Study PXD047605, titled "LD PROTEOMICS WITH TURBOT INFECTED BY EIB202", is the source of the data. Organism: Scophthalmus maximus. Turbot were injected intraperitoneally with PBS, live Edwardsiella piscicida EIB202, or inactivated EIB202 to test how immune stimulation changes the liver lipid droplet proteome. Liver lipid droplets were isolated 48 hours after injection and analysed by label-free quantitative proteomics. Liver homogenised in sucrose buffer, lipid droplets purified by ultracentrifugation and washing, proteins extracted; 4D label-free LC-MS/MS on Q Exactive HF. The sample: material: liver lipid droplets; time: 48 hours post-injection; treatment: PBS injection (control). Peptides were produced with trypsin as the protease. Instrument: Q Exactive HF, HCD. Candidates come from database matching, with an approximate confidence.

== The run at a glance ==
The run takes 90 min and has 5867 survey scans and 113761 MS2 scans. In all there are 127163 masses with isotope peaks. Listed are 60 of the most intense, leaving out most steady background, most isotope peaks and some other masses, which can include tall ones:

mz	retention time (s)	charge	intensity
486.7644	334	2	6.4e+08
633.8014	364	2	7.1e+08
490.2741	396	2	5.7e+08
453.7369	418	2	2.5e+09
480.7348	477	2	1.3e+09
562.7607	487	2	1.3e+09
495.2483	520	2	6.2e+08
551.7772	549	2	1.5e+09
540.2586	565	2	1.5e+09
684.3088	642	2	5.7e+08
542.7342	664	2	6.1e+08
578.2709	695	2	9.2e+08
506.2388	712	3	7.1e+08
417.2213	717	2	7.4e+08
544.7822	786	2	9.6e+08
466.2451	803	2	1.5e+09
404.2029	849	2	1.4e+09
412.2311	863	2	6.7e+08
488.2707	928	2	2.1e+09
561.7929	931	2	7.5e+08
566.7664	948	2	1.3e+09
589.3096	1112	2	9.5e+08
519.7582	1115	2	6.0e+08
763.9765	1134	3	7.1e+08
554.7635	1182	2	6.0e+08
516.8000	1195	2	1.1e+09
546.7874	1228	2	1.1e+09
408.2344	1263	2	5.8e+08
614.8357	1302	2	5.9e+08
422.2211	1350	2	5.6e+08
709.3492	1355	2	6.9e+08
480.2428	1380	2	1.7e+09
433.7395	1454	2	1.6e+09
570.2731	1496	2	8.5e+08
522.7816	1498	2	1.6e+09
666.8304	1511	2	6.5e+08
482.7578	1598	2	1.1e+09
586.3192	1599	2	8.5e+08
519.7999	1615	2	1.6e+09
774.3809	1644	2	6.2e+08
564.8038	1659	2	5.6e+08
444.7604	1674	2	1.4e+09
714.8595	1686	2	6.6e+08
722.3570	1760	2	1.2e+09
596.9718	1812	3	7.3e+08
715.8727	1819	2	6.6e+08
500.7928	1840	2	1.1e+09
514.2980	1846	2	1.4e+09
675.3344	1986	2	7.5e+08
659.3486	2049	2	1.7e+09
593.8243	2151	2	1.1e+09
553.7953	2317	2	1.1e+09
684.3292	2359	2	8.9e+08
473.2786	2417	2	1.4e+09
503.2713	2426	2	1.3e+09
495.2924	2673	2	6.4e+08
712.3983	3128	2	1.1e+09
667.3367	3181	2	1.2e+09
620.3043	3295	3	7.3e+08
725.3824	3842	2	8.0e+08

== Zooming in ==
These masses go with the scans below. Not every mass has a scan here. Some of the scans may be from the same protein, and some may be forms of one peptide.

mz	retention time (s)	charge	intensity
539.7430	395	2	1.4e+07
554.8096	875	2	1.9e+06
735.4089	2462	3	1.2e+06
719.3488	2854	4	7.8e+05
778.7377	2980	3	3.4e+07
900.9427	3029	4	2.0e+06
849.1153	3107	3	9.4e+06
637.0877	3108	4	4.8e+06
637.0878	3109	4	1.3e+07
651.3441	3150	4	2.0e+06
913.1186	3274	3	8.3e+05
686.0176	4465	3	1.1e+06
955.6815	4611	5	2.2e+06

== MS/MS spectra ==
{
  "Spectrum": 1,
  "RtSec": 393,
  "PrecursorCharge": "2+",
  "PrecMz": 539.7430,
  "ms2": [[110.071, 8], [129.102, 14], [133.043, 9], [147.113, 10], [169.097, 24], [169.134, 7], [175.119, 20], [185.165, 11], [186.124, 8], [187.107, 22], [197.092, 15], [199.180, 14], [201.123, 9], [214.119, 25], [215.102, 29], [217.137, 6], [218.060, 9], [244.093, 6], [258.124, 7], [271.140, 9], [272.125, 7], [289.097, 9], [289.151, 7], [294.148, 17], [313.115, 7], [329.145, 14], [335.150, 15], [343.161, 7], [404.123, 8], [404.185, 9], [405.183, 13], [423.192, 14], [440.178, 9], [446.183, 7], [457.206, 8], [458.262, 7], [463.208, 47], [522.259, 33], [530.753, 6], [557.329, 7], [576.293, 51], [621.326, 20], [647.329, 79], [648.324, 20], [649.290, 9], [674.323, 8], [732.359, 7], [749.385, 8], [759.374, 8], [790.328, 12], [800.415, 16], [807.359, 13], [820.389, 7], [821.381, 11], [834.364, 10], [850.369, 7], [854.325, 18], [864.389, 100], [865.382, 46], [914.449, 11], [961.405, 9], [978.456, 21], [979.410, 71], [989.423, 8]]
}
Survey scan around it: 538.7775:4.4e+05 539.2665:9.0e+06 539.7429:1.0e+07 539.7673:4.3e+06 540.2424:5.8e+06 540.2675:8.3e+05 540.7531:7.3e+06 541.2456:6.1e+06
Peak annotations: 175.119 y1+ +R, 335.150 y2+ +C[Carbamidomethyl], 463.208 y3+ +Q, 576.293 y4+ +I, 647.329 y5+ +A, 807.359 y6+ +C[Carbamidomethyl], 404.185 y6++, 864.389 y7+ +G, 979.410 y8+ +N[Deamidated], 215.102 b2+ +VN[Deamidated], 272.125 b3+ +G, 446.183 y3-NH3+, 790.328 y6-NH3+, 197.092 b2-H2O+, 187.107 a2+, 218.060 int GC[Carbamidomethyl], 289.097 int QC[Carbamidomethyl], 404.123 int N[Deamidated]GC[Carbamidomethyl]A, 133.043 C(cam) immonium
Match: VN[Deamidated]GC[Carbamidomethyl]AIQC[Carbamidomethyl]R
Conf.: 99%
Protein: Pyruvate carboxylase (pcxb, A0A8D3E401)

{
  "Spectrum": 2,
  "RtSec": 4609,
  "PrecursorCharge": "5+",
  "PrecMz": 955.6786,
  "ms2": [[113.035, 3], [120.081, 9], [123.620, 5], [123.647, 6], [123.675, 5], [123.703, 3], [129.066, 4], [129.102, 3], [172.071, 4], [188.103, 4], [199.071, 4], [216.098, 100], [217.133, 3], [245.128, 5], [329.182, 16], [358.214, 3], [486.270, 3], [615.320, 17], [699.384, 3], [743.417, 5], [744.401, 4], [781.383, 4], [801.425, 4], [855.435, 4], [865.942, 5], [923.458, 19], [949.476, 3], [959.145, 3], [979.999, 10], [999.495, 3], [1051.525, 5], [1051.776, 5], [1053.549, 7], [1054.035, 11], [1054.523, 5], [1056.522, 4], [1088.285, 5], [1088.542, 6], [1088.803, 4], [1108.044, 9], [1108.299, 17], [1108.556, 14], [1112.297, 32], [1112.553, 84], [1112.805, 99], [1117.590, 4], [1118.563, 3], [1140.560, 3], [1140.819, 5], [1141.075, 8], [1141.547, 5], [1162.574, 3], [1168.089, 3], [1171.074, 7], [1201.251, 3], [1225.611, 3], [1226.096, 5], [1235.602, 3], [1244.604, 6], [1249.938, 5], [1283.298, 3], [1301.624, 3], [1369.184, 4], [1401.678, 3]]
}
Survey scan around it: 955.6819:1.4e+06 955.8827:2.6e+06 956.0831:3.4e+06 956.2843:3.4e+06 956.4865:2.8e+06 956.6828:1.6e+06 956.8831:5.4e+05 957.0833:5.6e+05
Peak annotations: 615.320 y5+, 743.417 y6+ +K, 744.401 y12++, 801.425 y13++ +N, 865.942 y14++ +E, 923.458 y15++ +D, 979.999 y16++ +I, 1168.089 y19++ +TQF, 1225.611 y20++ +D, 1369.184 y23++ +STV, 1249.938 y31+++, 216.098 b2+ +TN, 329.182 b3+ +I, 1108.556 y18-H2O++, 199.071 b2-NH3+, 1054.035 b18-H2O++, 1054.523 b18-NH3++, 188.103 a2+, 358.214 int IPF, 486.270 int PFLQ, 699.384 int PFLQNV, 120.081 F immonium
Match: TNIPFLQNVFSNHQFLHSTVDTQFIDENQELFNLKPTQNR
Conf.: 90%
Protein: Pyruvate carboxylase (pcxb, A0A8D3E401)

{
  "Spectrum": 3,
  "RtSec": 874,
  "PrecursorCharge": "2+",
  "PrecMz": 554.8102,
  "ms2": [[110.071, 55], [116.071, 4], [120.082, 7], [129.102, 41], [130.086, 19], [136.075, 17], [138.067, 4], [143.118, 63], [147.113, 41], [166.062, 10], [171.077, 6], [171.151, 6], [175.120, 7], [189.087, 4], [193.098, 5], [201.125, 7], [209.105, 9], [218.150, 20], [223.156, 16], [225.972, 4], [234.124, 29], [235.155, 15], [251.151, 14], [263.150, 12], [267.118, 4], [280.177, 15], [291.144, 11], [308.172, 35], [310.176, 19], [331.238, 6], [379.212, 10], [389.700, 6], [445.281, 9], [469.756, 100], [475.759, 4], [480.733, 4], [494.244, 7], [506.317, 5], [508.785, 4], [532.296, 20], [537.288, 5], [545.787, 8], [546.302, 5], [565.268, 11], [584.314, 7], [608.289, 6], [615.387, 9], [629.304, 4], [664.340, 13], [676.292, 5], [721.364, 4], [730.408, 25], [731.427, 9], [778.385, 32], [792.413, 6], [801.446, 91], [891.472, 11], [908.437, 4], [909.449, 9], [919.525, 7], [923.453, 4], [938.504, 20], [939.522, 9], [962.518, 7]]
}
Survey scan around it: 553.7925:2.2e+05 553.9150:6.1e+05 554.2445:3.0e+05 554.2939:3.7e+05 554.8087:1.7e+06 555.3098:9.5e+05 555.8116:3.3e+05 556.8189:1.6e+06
Peak annotations: 147.113 y1+ +K, 218.150 y2+ +A, 331.238 y3+ +L, 445.281 y4+ +N, 615.387 y6+ +AV, 730.408 y7+ +D, 801.446 y8+ +A, 938.504 y9+ +H, 469.756 y9++, 308.172 b2+ +[Carbamidomethyl]-LH, 379.212 b3+ +A, 494.244 b4+ +D, 565.268 b5+ +A, 664.340 b6+ +V, 778.385 b7+ +N, 389.700 b7++, 891.472 b8+ +L, 962.518 b9+ +A, 129.102 y1-H2O+, 130.086 y1-NH3+, 201.125 y2-NH3+, 143.118 a1+, 280.177 a2+, 546.302 p-NH3++, 209.105 int HA, 110.071 H immonium
Match: [Carbamidomethyl]-LHADAVNLAK
Conf.: 80%
Alternatives: other (confidence 20%)
Protein: Pyruvate carboxylase (pcxb, A0A8D3E401), if the peptide is right

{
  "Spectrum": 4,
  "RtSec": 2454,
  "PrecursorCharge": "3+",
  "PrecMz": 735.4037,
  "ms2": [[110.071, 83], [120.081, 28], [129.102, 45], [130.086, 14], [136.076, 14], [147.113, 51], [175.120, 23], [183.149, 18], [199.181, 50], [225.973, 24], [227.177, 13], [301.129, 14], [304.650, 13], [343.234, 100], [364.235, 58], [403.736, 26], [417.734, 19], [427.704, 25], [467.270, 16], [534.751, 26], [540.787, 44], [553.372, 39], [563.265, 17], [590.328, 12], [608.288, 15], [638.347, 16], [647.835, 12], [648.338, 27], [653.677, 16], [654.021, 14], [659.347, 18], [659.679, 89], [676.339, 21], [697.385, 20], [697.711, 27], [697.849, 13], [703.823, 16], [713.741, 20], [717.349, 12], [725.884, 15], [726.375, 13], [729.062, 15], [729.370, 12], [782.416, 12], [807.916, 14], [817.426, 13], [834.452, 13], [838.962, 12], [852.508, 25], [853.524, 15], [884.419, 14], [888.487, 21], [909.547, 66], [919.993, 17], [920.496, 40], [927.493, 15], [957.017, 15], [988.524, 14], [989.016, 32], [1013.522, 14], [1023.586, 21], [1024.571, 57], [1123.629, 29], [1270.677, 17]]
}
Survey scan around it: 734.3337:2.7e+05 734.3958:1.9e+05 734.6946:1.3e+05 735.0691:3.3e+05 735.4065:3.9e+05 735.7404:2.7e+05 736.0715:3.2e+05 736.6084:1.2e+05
Peak annotations: 147.113 y1+ +K, 343.234 y3+ +PV, 553.372 y5+ +PL, 852.508 y8+ +PTT, 909.547 y9+ +G, 1024.571 y10+ +N[Deamidated], 1123.629 y11+ +V, 1270.677 y12+ +M[Oxidation], 782.416 y15++ +GHV, 838.962 y16++ +L, 920.496 y17++ +Y, 989.016 y18++ +H, 659.679 y18+++, 227.177 b2+ +LL, 364.235 b3+ +H, 834.452 b7+, 417.734 b7++, 467.270 b8++ +V, 540.787 b9++ +M[Oxidation], 590.328 b10++ +V, 647.835 b11++ +N[Deamidated], 676.339 b12++ +G, 129.102 y1-H2O+, 130.086 y1-NH3+, 888.487 y17-CH4SO++, 957.017 y18-CH4SO++, 199.181 a2+, 713.741 p-CH4SO+++, 729.062 p-H2O+++, 301.129 int HY, 110.071 H immonium, 136.076 Y immonium, 648.338 b11++ iso1
Match: LLHYLGHVM[Oxidation]VN[Deamidated]GPTTPLPVK picked at isotope +1
Conf.: 90%
Protein: Pyruvate carboxylase (pcxb, A0A8D3E401)

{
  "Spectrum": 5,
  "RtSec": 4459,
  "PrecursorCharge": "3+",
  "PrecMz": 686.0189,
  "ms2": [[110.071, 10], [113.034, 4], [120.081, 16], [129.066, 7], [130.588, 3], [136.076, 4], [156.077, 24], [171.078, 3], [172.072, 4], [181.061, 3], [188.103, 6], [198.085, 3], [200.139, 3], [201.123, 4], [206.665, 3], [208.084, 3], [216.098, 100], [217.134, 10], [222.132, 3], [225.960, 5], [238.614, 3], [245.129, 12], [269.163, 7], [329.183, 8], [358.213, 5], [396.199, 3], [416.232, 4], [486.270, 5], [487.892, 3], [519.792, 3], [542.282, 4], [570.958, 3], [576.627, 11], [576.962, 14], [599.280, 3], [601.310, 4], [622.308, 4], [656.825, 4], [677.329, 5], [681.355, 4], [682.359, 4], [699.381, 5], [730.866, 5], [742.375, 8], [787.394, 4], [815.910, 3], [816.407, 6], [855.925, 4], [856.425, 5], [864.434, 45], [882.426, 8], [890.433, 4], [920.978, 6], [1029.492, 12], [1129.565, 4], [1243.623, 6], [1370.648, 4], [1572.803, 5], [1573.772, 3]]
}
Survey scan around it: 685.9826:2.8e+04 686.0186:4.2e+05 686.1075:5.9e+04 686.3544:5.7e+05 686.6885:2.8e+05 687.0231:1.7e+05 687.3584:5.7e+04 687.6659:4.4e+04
Peak annotations: 156.077 y1+ +H, 269.163 y2+ +L, 416.232 y3+ +F, 681.355 y5+ +HQ, 882.426 y7+ +SN, 1029.492 y8+ +F, 1370.648 y11+ +QNV, 742.375 y12++ +L, 815.910 y13++ +F, 864.434 y14++ +P, 576.627 y14+++, 920.978 y15++ +I, 216.098 b2+ +TN, 329.183 b3+ +I, 677.329 y11-NH3++, 855.925 y14-NH3++, 198.085 b2-H2O+, 188.103 a2+, 217.134 int PF-CO, 245.129 int PF, 358.213 int IPF, 486.270 int PFLQ, 699.381 int PFLQNV, 110.071 H immonium, 120.081 F immonium, 576.962 y14+++ iso1, 856.425 y14-NH3++ iso1
Match: TNIPFLQNVFSNHQFLH
Conf.: 99%
Protein: Pyruvate carboxylase (pcxb, A0A8D3E401)

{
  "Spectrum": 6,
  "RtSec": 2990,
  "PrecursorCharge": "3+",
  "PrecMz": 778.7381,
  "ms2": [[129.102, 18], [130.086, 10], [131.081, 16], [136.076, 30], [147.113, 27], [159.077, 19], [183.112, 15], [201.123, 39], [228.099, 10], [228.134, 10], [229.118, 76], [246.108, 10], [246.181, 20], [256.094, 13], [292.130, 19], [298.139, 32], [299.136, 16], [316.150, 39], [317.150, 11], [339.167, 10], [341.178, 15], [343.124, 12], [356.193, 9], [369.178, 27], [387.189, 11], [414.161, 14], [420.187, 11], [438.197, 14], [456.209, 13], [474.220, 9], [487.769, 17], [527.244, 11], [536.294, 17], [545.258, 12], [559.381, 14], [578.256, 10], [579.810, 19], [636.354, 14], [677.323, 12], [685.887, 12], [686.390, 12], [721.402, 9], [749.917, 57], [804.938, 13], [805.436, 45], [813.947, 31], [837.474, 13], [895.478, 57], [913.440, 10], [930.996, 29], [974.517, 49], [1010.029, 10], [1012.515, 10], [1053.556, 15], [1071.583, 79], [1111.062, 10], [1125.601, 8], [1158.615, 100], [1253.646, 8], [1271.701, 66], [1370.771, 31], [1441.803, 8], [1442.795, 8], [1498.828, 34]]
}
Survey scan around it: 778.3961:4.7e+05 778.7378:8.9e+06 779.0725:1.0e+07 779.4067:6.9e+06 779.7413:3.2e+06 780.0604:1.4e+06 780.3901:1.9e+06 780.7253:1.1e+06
Peak annotations: 147.113 y1+ +K, 246.181 y2+ +V, 559.381 y5+ +SLL, 837.474 y7+ +YD, 487.769 y8++ +H, 1071.583 y9+ +P, 536.294 y9++, 1158.615 y10+ +S, 579.810 y10++, 1271.701 y11+ +I, 636.354 y11++, 1370.771 y12+ +V, 685.887 y12++, 1441.803 y13+ +A, 721.402 y13++, 1498.828 y14+ +G, 749.917 y14++, 813.947 y15++ +Q, 895.478 y16++ +Y, 930.996 y17++ +A, 1010.029 y19++ +AS, 1053.556 y20++ +S, 1111.062 y21++ +D, 229.118 b2+ +LD, 316.150 b3+ +S, 387.189 b4+ +A, 474.220 b5+ +S, 545.258 b6+ +A, 129.102 y1-H2O+, 130.086 y1-NH3+, 804.938 y15-H2O++, 805.436 y15-NH3++, 298.139 b3-H2O+, 369.178 b4-H2O+, 456.209 b5-H2O+, 527.244 b6-H2O+, 201.123 a2+, 131.081 int SA-CO, 159.077 int SA, 228.099 int SAS-H2O, 228.134 int GAV, 246.108 int SAS, 292.130 int YQ, 356.193 int QGAV, 420.187 int AYQG, 136.076 Y immonium, 686.390 y12++ iso1, 1442.795 y13+ iso1
Match: LDSASAYQGAVISPHYDSLLVK
Conf.: 99%
Protein: Pyruvate carboxylase (pcxb, A0A8D3E401)

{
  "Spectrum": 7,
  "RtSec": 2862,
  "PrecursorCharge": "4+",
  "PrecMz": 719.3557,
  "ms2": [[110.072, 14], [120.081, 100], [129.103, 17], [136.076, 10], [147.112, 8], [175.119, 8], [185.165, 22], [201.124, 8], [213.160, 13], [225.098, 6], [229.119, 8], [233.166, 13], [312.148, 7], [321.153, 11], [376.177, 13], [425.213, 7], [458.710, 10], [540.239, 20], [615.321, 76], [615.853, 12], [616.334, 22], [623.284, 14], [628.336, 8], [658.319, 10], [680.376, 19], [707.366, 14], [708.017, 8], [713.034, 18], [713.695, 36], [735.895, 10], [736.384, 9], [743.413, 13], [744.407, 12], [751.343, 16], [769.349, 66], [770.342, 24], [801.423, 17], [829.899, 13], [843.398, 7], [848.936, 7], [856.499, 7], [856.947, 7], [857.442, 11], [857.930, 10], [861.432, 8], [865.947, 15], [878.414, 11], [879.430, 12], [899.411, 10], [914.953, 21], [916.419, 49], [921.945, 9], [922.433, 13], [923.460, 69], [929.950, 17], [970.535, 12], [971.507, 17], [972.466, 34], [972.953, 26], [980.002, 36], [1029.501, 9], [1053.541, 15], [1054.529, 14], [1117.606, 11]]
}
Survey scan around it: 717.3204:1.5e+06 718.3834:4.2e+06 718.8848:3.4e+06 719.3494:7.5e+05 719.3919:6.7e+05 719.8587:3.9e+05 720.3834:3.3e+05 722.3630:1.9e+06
Against scan 2, this peptide measures about 1899.96 Da lighter. Recurring here: that scan's y5+, y6+, y12++, y13++, y14++, y15++ and y16++.
Peak annotations: 175.119 y1+ +R, 615.321 y5+, 743.413 y6+ +K, 856.499 y7+ +L, 970.535 y8+ +N, 1117.606 y9+ +F, 615.853 y10++ +L, 680.376 y11++ +E, 744.407 y12++ +Q, 801.423 y13++ +N, 865.947 y14++ +E, 923.460 y15++ +D, 980.002 y16++ +I, 1053.541 y17++ +F, 225.098 b2+ +HS, 425.213 b4+ +TV, 540.239 b5+ +D, 321.153 b6++ +T, 769.349 b7+ +Q, 916.419 b8+ +F, 458.710 b8++, 1029.501 b9+ +I, 735.895 y12-NH3++, 856.947 y14-H2O++, 857.442 y14-NH3++, 914.953 y15-NH3++, 623.284 b6-H2O+, 312.148 b6-H2O++, 751.343 b7-H2O+, 376.177 b7-H2O++, 201.124 int TV, 229.119 int ID, 110.072 H immonium, 120.081 F immonium
Match: HSTVDTQFIDENQELFNLKPTQNR
Conf.: 99%
Protein: Pyruvate carboxylase (pcxb, A0A8D3E401)

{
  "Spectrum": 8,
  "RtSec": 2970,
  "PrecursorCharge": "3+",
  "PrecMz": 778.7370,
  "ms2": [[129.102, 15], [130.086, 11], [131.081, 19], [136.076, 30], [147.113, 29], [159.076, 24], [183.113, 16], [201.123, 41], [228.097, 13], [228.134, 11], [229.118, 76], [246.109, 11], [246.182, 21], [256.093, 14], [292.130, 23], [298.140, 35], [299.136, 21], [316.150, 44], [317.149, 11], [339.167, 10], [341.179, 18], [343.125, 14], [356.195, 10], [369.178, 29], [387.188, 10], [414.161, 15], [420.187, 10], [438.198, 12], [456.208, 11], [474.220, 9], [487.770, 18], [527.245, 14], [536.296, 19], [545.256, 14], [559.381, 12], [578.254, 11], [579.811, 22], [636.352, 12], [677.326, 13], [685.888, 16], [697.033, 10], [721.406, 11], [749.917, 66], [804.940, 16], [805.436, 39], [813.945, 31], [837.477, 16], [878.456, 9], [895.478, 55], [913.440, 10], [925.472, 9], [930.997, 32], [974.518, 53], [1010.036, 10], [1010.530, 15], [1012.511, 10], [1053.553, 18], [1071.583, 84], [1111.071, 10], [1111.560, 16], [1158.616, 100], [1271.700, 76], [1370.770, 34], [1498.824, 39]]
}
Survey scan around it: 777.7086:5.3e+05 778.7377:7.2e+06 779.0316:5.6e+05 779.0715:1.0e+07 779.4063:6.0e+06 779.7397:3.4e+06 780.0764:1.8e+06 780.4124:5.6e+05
Same precursor as scan 6 and at about the same time. The peaks in common include scan 6's y14+, y14++, y15++, y16++, y17++, y19++, y20++ and y21++.
Peak annotations: 147.113 y1+ +K, 246.182 y2+ +V, 559.381 y5+ +SLL, 837.477 y7+ +YD, 487.770 y8++ +H, 1071.583 y9+ +P, 536.296 y9++, 1158.616 y10+ +S, 579.811 y10++, 1271.700 y11+ +I, 636.352 y11++, 1370.770 y12+ +V, 685.888 y12++, 721.406 y13++ +A, 1498.824 y14+ +G, 749.917 y14++, 813.945 y15++ +Q, 895.478 y16++ +Y, 930.997 y17++ +A, 1010.036 y19++ +AS, 1053.553 y20++ +S, 1111.071 y21++ +D, 229.118 b2+ +LD, 316.150 b3+ +S, 387.188 b4+ +A, 474.220 b5+ +S, 545.256 b6+ +A, 129.102 y1-H2O+, 130.086 y1-NH3+, 804.940 y15-H2O++, 805.436 y15-NH3++, 298.140 b3-H2O+, 369.178 b4-H2O+, 456.208 b5-H2O+, 527.245 b6-H2O+, 201.123 a2+, 131.081 int SA-CO, 159.076 int SA, 228.097 int SAS-H2O, 228.134 int GAV, 246.109 int SAS, 292.130 int YQ, 356.195 int QGAV, 420.187 int AYQG, 136.076 Y immonium, 1010.530 y19++ iso1
Match: LDSASAYQGAVISPHYDSLLVK
Conf.: 99%
Protein: Pyruvate carboxylase (pcxb, A0A8D3E401)

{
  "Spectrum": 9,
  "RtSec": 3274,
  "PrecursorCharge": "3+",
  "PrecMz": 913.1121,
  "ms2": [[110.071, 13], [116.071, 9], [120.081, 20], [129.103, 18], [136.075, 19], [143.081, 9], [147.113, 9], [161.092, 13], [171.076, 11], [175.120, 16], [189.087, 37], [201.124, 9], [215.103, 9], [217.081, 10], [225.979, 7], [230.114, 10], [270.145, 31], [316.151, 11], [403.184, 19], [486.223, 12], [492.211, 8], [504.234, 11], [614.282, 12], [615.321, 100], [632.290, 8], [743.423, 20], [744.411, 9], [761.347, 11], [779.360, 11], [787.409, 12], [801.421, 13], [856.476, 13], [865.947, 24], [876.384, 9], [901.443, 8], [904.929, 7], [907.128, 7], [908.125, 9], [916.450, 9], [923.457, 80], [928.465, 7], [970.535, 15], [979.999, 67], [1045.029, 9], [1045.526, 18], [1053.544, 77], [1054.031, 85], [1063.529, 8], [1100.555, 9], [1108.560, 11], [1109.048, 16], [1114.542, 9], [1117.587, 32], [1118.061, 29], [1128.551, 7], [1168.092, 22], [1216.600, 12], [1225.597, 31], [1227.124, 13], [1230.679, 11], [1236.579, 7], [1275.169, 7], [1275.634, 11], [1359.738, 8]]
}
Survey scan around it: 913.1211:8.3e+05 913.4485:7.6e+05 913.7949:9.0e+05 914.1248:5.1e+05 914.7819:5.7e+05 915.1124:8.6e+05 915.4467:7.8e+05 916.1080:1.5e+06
Compared with scan 7, the neutral mass is about 137.08 Da lighter. Shared peaks include scan 7's y6+, y8+, y12++, y13++, y14++, y15++, y16++ and y17++.
Peak annotations: 175.120 y1+ +R, 615.321 y5+, 743.423 y6+ +K, 970.535 y8+ +NL, 1230.679 y10+ +LF, 1359.738 y11+ +E, 744.411 y12++ +Q, 801.421 y13++ +N, 865.947 y14++ +E, 923.457 y15++ +D, 979.999 y16++ +I, 1053.544 y17++ +F, 1168.092 y19++ +TQ, 1225.597 y20++ +D, 189.087 b2+ +ST, 403.184 b4+ +VD, 504.234 b5+ +T, 632.290 b6+ +Q, 779.360 b7+ +F, 1045.029 y17-NH3++, 1108.560 y18-H2O++, 1109.048 y18-NH3++, 171.076 b2-H2O+, 270.145 b3-H2O+, 486.223 b5-H2O+, 614.282 b6-H2O+, 761.347 b7-H2O+, 1216.600 b21-NH3++, 161.092 a2+, 907.128 p-H2O+++, 201.124 int TV, 215.103 int VD, 217.081 int DT, 230.114 int TQ, 316.151 int TVD, 492.211 int DTQF, 120.081 F immonium, 1045.526 y17-NH3++ iso1
Match: STVDTQFIDENQELFNLKPTQNR
Conf.: 90%
Protein: Pyruvate carboxylase (pcxb, A0A8D3E401)

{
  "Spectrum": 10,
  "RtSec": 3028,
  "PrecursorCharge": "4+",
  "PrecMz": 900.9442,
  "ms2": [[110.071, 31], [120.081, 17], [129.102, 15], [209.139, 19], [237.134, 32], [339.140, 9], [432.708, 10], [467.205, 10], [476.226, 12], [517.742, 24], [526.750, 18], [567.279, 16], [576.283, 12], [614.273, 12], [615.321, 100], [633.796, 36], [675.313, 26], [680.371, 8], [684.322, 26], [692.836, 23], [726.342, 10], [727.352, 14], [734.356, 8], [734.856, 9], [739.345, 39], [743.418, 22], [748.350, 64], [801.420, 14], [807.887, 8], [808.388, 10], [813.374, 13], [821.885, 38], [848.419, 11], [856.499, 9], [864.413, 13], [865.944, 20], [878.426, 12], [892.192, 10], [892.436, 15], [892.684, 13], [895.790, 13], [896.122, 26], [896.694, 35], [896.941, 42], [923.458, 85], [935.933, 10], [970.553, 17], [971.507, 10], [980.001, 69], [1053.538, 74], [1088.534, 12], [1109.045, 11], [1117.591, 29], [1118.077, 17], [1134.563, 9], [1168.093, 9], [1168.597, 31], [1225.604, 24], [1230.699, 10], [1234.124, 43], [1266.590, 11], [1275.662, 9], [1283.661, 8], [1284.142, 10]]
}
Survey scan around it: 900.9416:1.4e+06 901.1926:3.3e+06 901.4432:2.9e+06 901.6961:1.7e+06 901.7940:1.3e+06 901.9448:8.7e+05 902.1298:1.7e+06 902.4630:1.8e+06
Relative to scan 7, this peptide measures about 726.35 Da heavier. Shared peaks include scan 7's y7+, y8+, y11++, y13++, y14++, y15++, y16++ and y17++. Shifted by that mass, divided by the ion's charge: that scan's b5+ to 1266.590 (b11+ here), b6++ to 684.322 (b12++ here), b8++ to 821.885 (b14++ here).
Peak annotations: 615.321 y5+, 743.418 y6+ +K, 856.499 y7+ +L, 970.553 y8+ +N, 1230.699 y10+ +LF, 680.371 y11++ +E, 801.420 y13++ +NQ, 865.944 y14++ +E, 923.458 y15++ +D, 980.001 y16++ +I, 1053.538 y17++ +F, 1168.093 y19++ +TQ, 1225.604 y20++ +D, 339.140 b3+ +SNH, 467.205 b4+ +Q, 614.273 b5+ +F, 727.352 b6+ +L, 864.413 b7+ +H, 432.708 b7++, 476.226 b8++ +S, 526.750 b9++ +T, 576.283 b10++ +V, 1266.590 b11+ +D, 633.796 b11++, 684.322 b12++ +T, 748.350 b13++ +Q, 821.885 b14++ +F, 878.426 b15++ +I, 935.933 b16++ +D, 1109.045 y18-NH3++, 517.742 b9-H2O++, 567.279 b10-H2O++, 675.313 b12-H2O++, 739.345 b13-H2O++, 813.374 b14-NH3++, 896.694 p-NH3++++, 110.071 H immonium, 120.081 F immonium, 896.941 p-NH3++++ iso1
Match: SNHQFLHSTVDTQFIDENQELFNLKPTQNR
Conf.: 99%
Protein: Pyruvate carboxylase (pcxb, A0A8D3E401)

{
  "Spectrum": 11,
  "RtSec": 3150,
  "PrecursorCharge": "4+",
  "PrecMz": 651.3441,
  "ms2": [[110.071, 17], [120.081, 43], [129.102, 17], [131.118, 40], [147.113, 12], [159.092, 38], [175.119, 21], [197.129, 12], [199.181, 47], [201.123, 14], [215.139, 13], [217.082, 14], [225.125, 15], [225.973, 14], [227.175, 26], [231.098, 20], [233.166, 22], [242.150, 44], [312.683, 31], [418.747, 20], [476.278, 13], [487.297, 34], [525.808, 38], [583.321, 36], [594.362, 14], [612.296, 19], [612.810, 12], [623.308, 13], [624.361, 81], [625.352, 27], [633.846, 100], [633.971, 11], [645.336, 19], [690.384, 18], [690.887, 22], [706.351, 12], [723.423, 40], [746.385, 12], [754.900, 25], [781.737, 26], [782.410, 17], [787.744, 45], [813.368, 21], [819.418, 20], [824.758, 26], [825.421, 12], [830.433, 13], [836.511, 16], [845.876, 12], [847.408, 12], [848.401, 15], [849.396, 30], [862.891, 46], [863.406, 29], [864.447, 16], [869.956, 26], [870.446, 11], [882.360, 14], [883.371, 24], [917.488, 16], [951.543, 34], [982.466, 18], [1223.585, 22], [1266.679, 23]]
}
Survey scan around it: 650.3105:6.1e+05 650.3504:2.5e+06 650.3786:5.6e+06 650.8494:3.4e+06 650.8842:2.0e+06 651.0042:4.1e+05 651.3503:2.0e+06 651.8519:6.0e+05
Peak annotations: 175.119 y1+ +R, 487.297 y4+ +AQL, 624.361 y5+ +H, 312.683 y5++, 723.423 y6+ +V, 836.511 y7+ +L, 951.543 y8+ +D, 476.278 y8++, 525.808 y9++ +V, 583.321 y10++ +D, 1266.679 y11+ +T, 633.846 y11++, 690.384 y12++ +I, 754.900 y13++ +E, 819.418 y14++ +E, 869.956 y15++ +T, 787.744 y20+++, 830.433 y21+++ +Q, 242.150 b2+ +LQ, 864.447 b7+, 1223.585 b10+ +TEE, 612.296 b10++, 746.385 y13-NH3++, 225.125 b2-NH3+, 197.129 int IT-H2O, 201.123 int TV, 215.139 int IT, 217.082 int TD, 231.098 int TE, 110.071 H immonium, 690.887 y12++ iso1
Match: LQVEH[Carbamidomethyl]TVTEEITDVDLVHAQLR
Conf.: 60%
Alternatives: LQVE[Carbamidomethyl]HTVTEEITDVDLVHAQLR (confidence 10%); other (confidence 30%)
Same sequence; the site is what is uncertain.
Protein: Pyruvate carboxylase (pcxb, A0A8D3E401), if the peptide is right

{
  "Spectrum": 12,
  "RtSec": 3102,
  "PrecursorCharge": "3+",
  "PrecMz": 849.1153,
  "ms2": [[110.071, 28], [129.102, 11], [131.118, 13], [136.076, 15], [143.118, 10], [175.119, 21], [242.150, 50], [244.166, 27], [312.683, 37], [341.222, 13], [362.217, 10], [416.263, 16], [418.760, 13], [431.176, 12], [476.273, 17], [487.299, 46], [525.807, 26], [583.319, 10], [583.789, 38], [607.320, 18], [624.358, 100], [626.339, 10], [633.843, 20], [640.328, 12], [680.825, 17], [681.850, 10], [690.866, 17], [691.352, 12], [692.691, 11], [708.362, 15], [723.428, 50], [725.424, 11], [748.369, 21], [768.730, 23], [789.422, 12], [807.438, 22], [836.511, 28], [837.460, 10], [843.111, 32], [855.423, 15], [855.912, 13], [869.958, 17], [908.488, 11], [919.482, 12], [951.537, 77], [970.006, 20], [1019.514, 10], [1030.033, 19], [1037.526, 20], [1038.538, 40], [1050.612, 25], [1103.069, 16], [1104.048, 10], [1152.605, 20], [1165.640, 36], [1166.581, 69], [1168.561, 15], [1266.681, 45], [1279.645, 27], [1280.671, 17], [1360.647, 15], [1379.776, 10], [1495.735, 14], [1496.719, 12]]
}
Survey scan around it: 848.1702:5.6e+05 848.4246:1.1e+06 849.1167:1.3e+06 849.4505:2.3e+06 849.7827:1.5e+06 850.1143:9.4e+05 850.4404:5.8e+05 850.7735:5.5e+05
Peak annotations: 175.119 y1+ +R, 416.263 y3+ +QL, 487.299 y4+ +A, 624.358 y5+ +H, 312.683 y5++, 723.428 y6+ +V, 362.217 y6++, 836.511 y7+ +L, 418.760 y7++, 951.537 y8+ +D, 476.273 y8++, 1050.612 y9+ +V, 525.807 y9++, 1165.640 y10+ +D, 583.319 y10++, 1266.681 y11+ +T, 633.843 y11++, 1379.776 y12+ +I, 869.958 y15++ +TEE, 919.482 y16++ +V, 970.006 y17++ +T, 1038.538 y18++ +H, 1103.069 y19++ +E, 1152.605 y20++ +V, 768.730 y20+++, 242.150 b2+ +LQ, 341.222 b3+ +V, 607.320 b5+ +EH, 708.362 b6+ +T, 807.438 b7+ +V, 908.488 b8+ +T, 1037.526 b9+ +E, 1166.581 b10+ +E, 583.789 b10++, 1279.645 b11+ +I, 640.328 b11++, 690.866 b12++ +T, 1495.735 b13+ +D, 748.369 b13++, 855.423 b15++ +VD, 1030.033 b18++ +LVH, 691.352 b6-NH3+, 789.422 b7-H2O+, 1019.514 b9-H2O+, 681.850 b12-H2O++, 843.111 p-H2O+++, 431.176 int TDVD, 110.071 H immonium
Match: LQVEHTVTEEITDVDLVHAQLR
Conf.: 99%
Protein: Pyruvate carboxylase (pcxb, A0A8D3E401)

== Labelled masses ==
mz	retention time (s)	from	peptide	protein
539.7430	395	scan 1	VN[Deamidated]GC[Carbamidomethyl]AIQC[Carbamidomethyl]R	pcxb
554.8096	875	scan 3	[Carbamidomethyl]-LHADAVNLAK (uncertain)	pcxb, if the peptide is right
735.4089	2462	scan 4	LLHYLGHVM[Oxidation]VN[Deamidated]GPTTPLPVK picked at isotope +1	pcxb
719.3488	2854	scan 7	HSTVDTQFIDENQELFNLKPTQNR	pcxb
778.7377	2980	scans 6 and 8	LDSASAYQGAVISPHYDSLLVK	pcxb
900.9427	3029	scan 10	SNHQFLHSTVDTQFIDENQELFNLKPTQNR	pcxb
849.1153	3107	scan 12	LQVEHTVTEEITDVDLVHAQLR	pcxb
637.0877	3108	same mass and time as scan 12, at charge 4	LQVEHTVTEEITDVDLVHAQLR	pcxb
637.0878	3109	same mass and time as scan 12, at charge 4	LQVEHTVTEEITDVDLVHAQLR	pcxb
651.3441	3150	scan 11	LQVEH[Carbamidomethyl]TVTEEITDVDLVHAQLR (uncertain)	pcxb, if the peptide is right
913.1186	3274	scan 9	STVDTQFIDENQELFNLKPTQNR	pcxb
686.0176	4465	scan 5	TNIPFLQNVFSNHQFLH	pcxb
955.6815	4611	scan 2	TNIPFLQNVFSNHQFLHSTVDTQFIDENQELFNLKPTQNR	pcxb

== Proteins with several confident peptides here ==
- Scans 1, 2, 4, 5, 6, 7, 8, 9, 10 and 12: 9 peptides of Pyruvate carboxylase (pcxb, A0A8D3E401). These scans cover residues 340-361, 380-388, 418-439, 468-507 and 511-530 of its 1190 residues. Scans 3 and 11 may belong here too.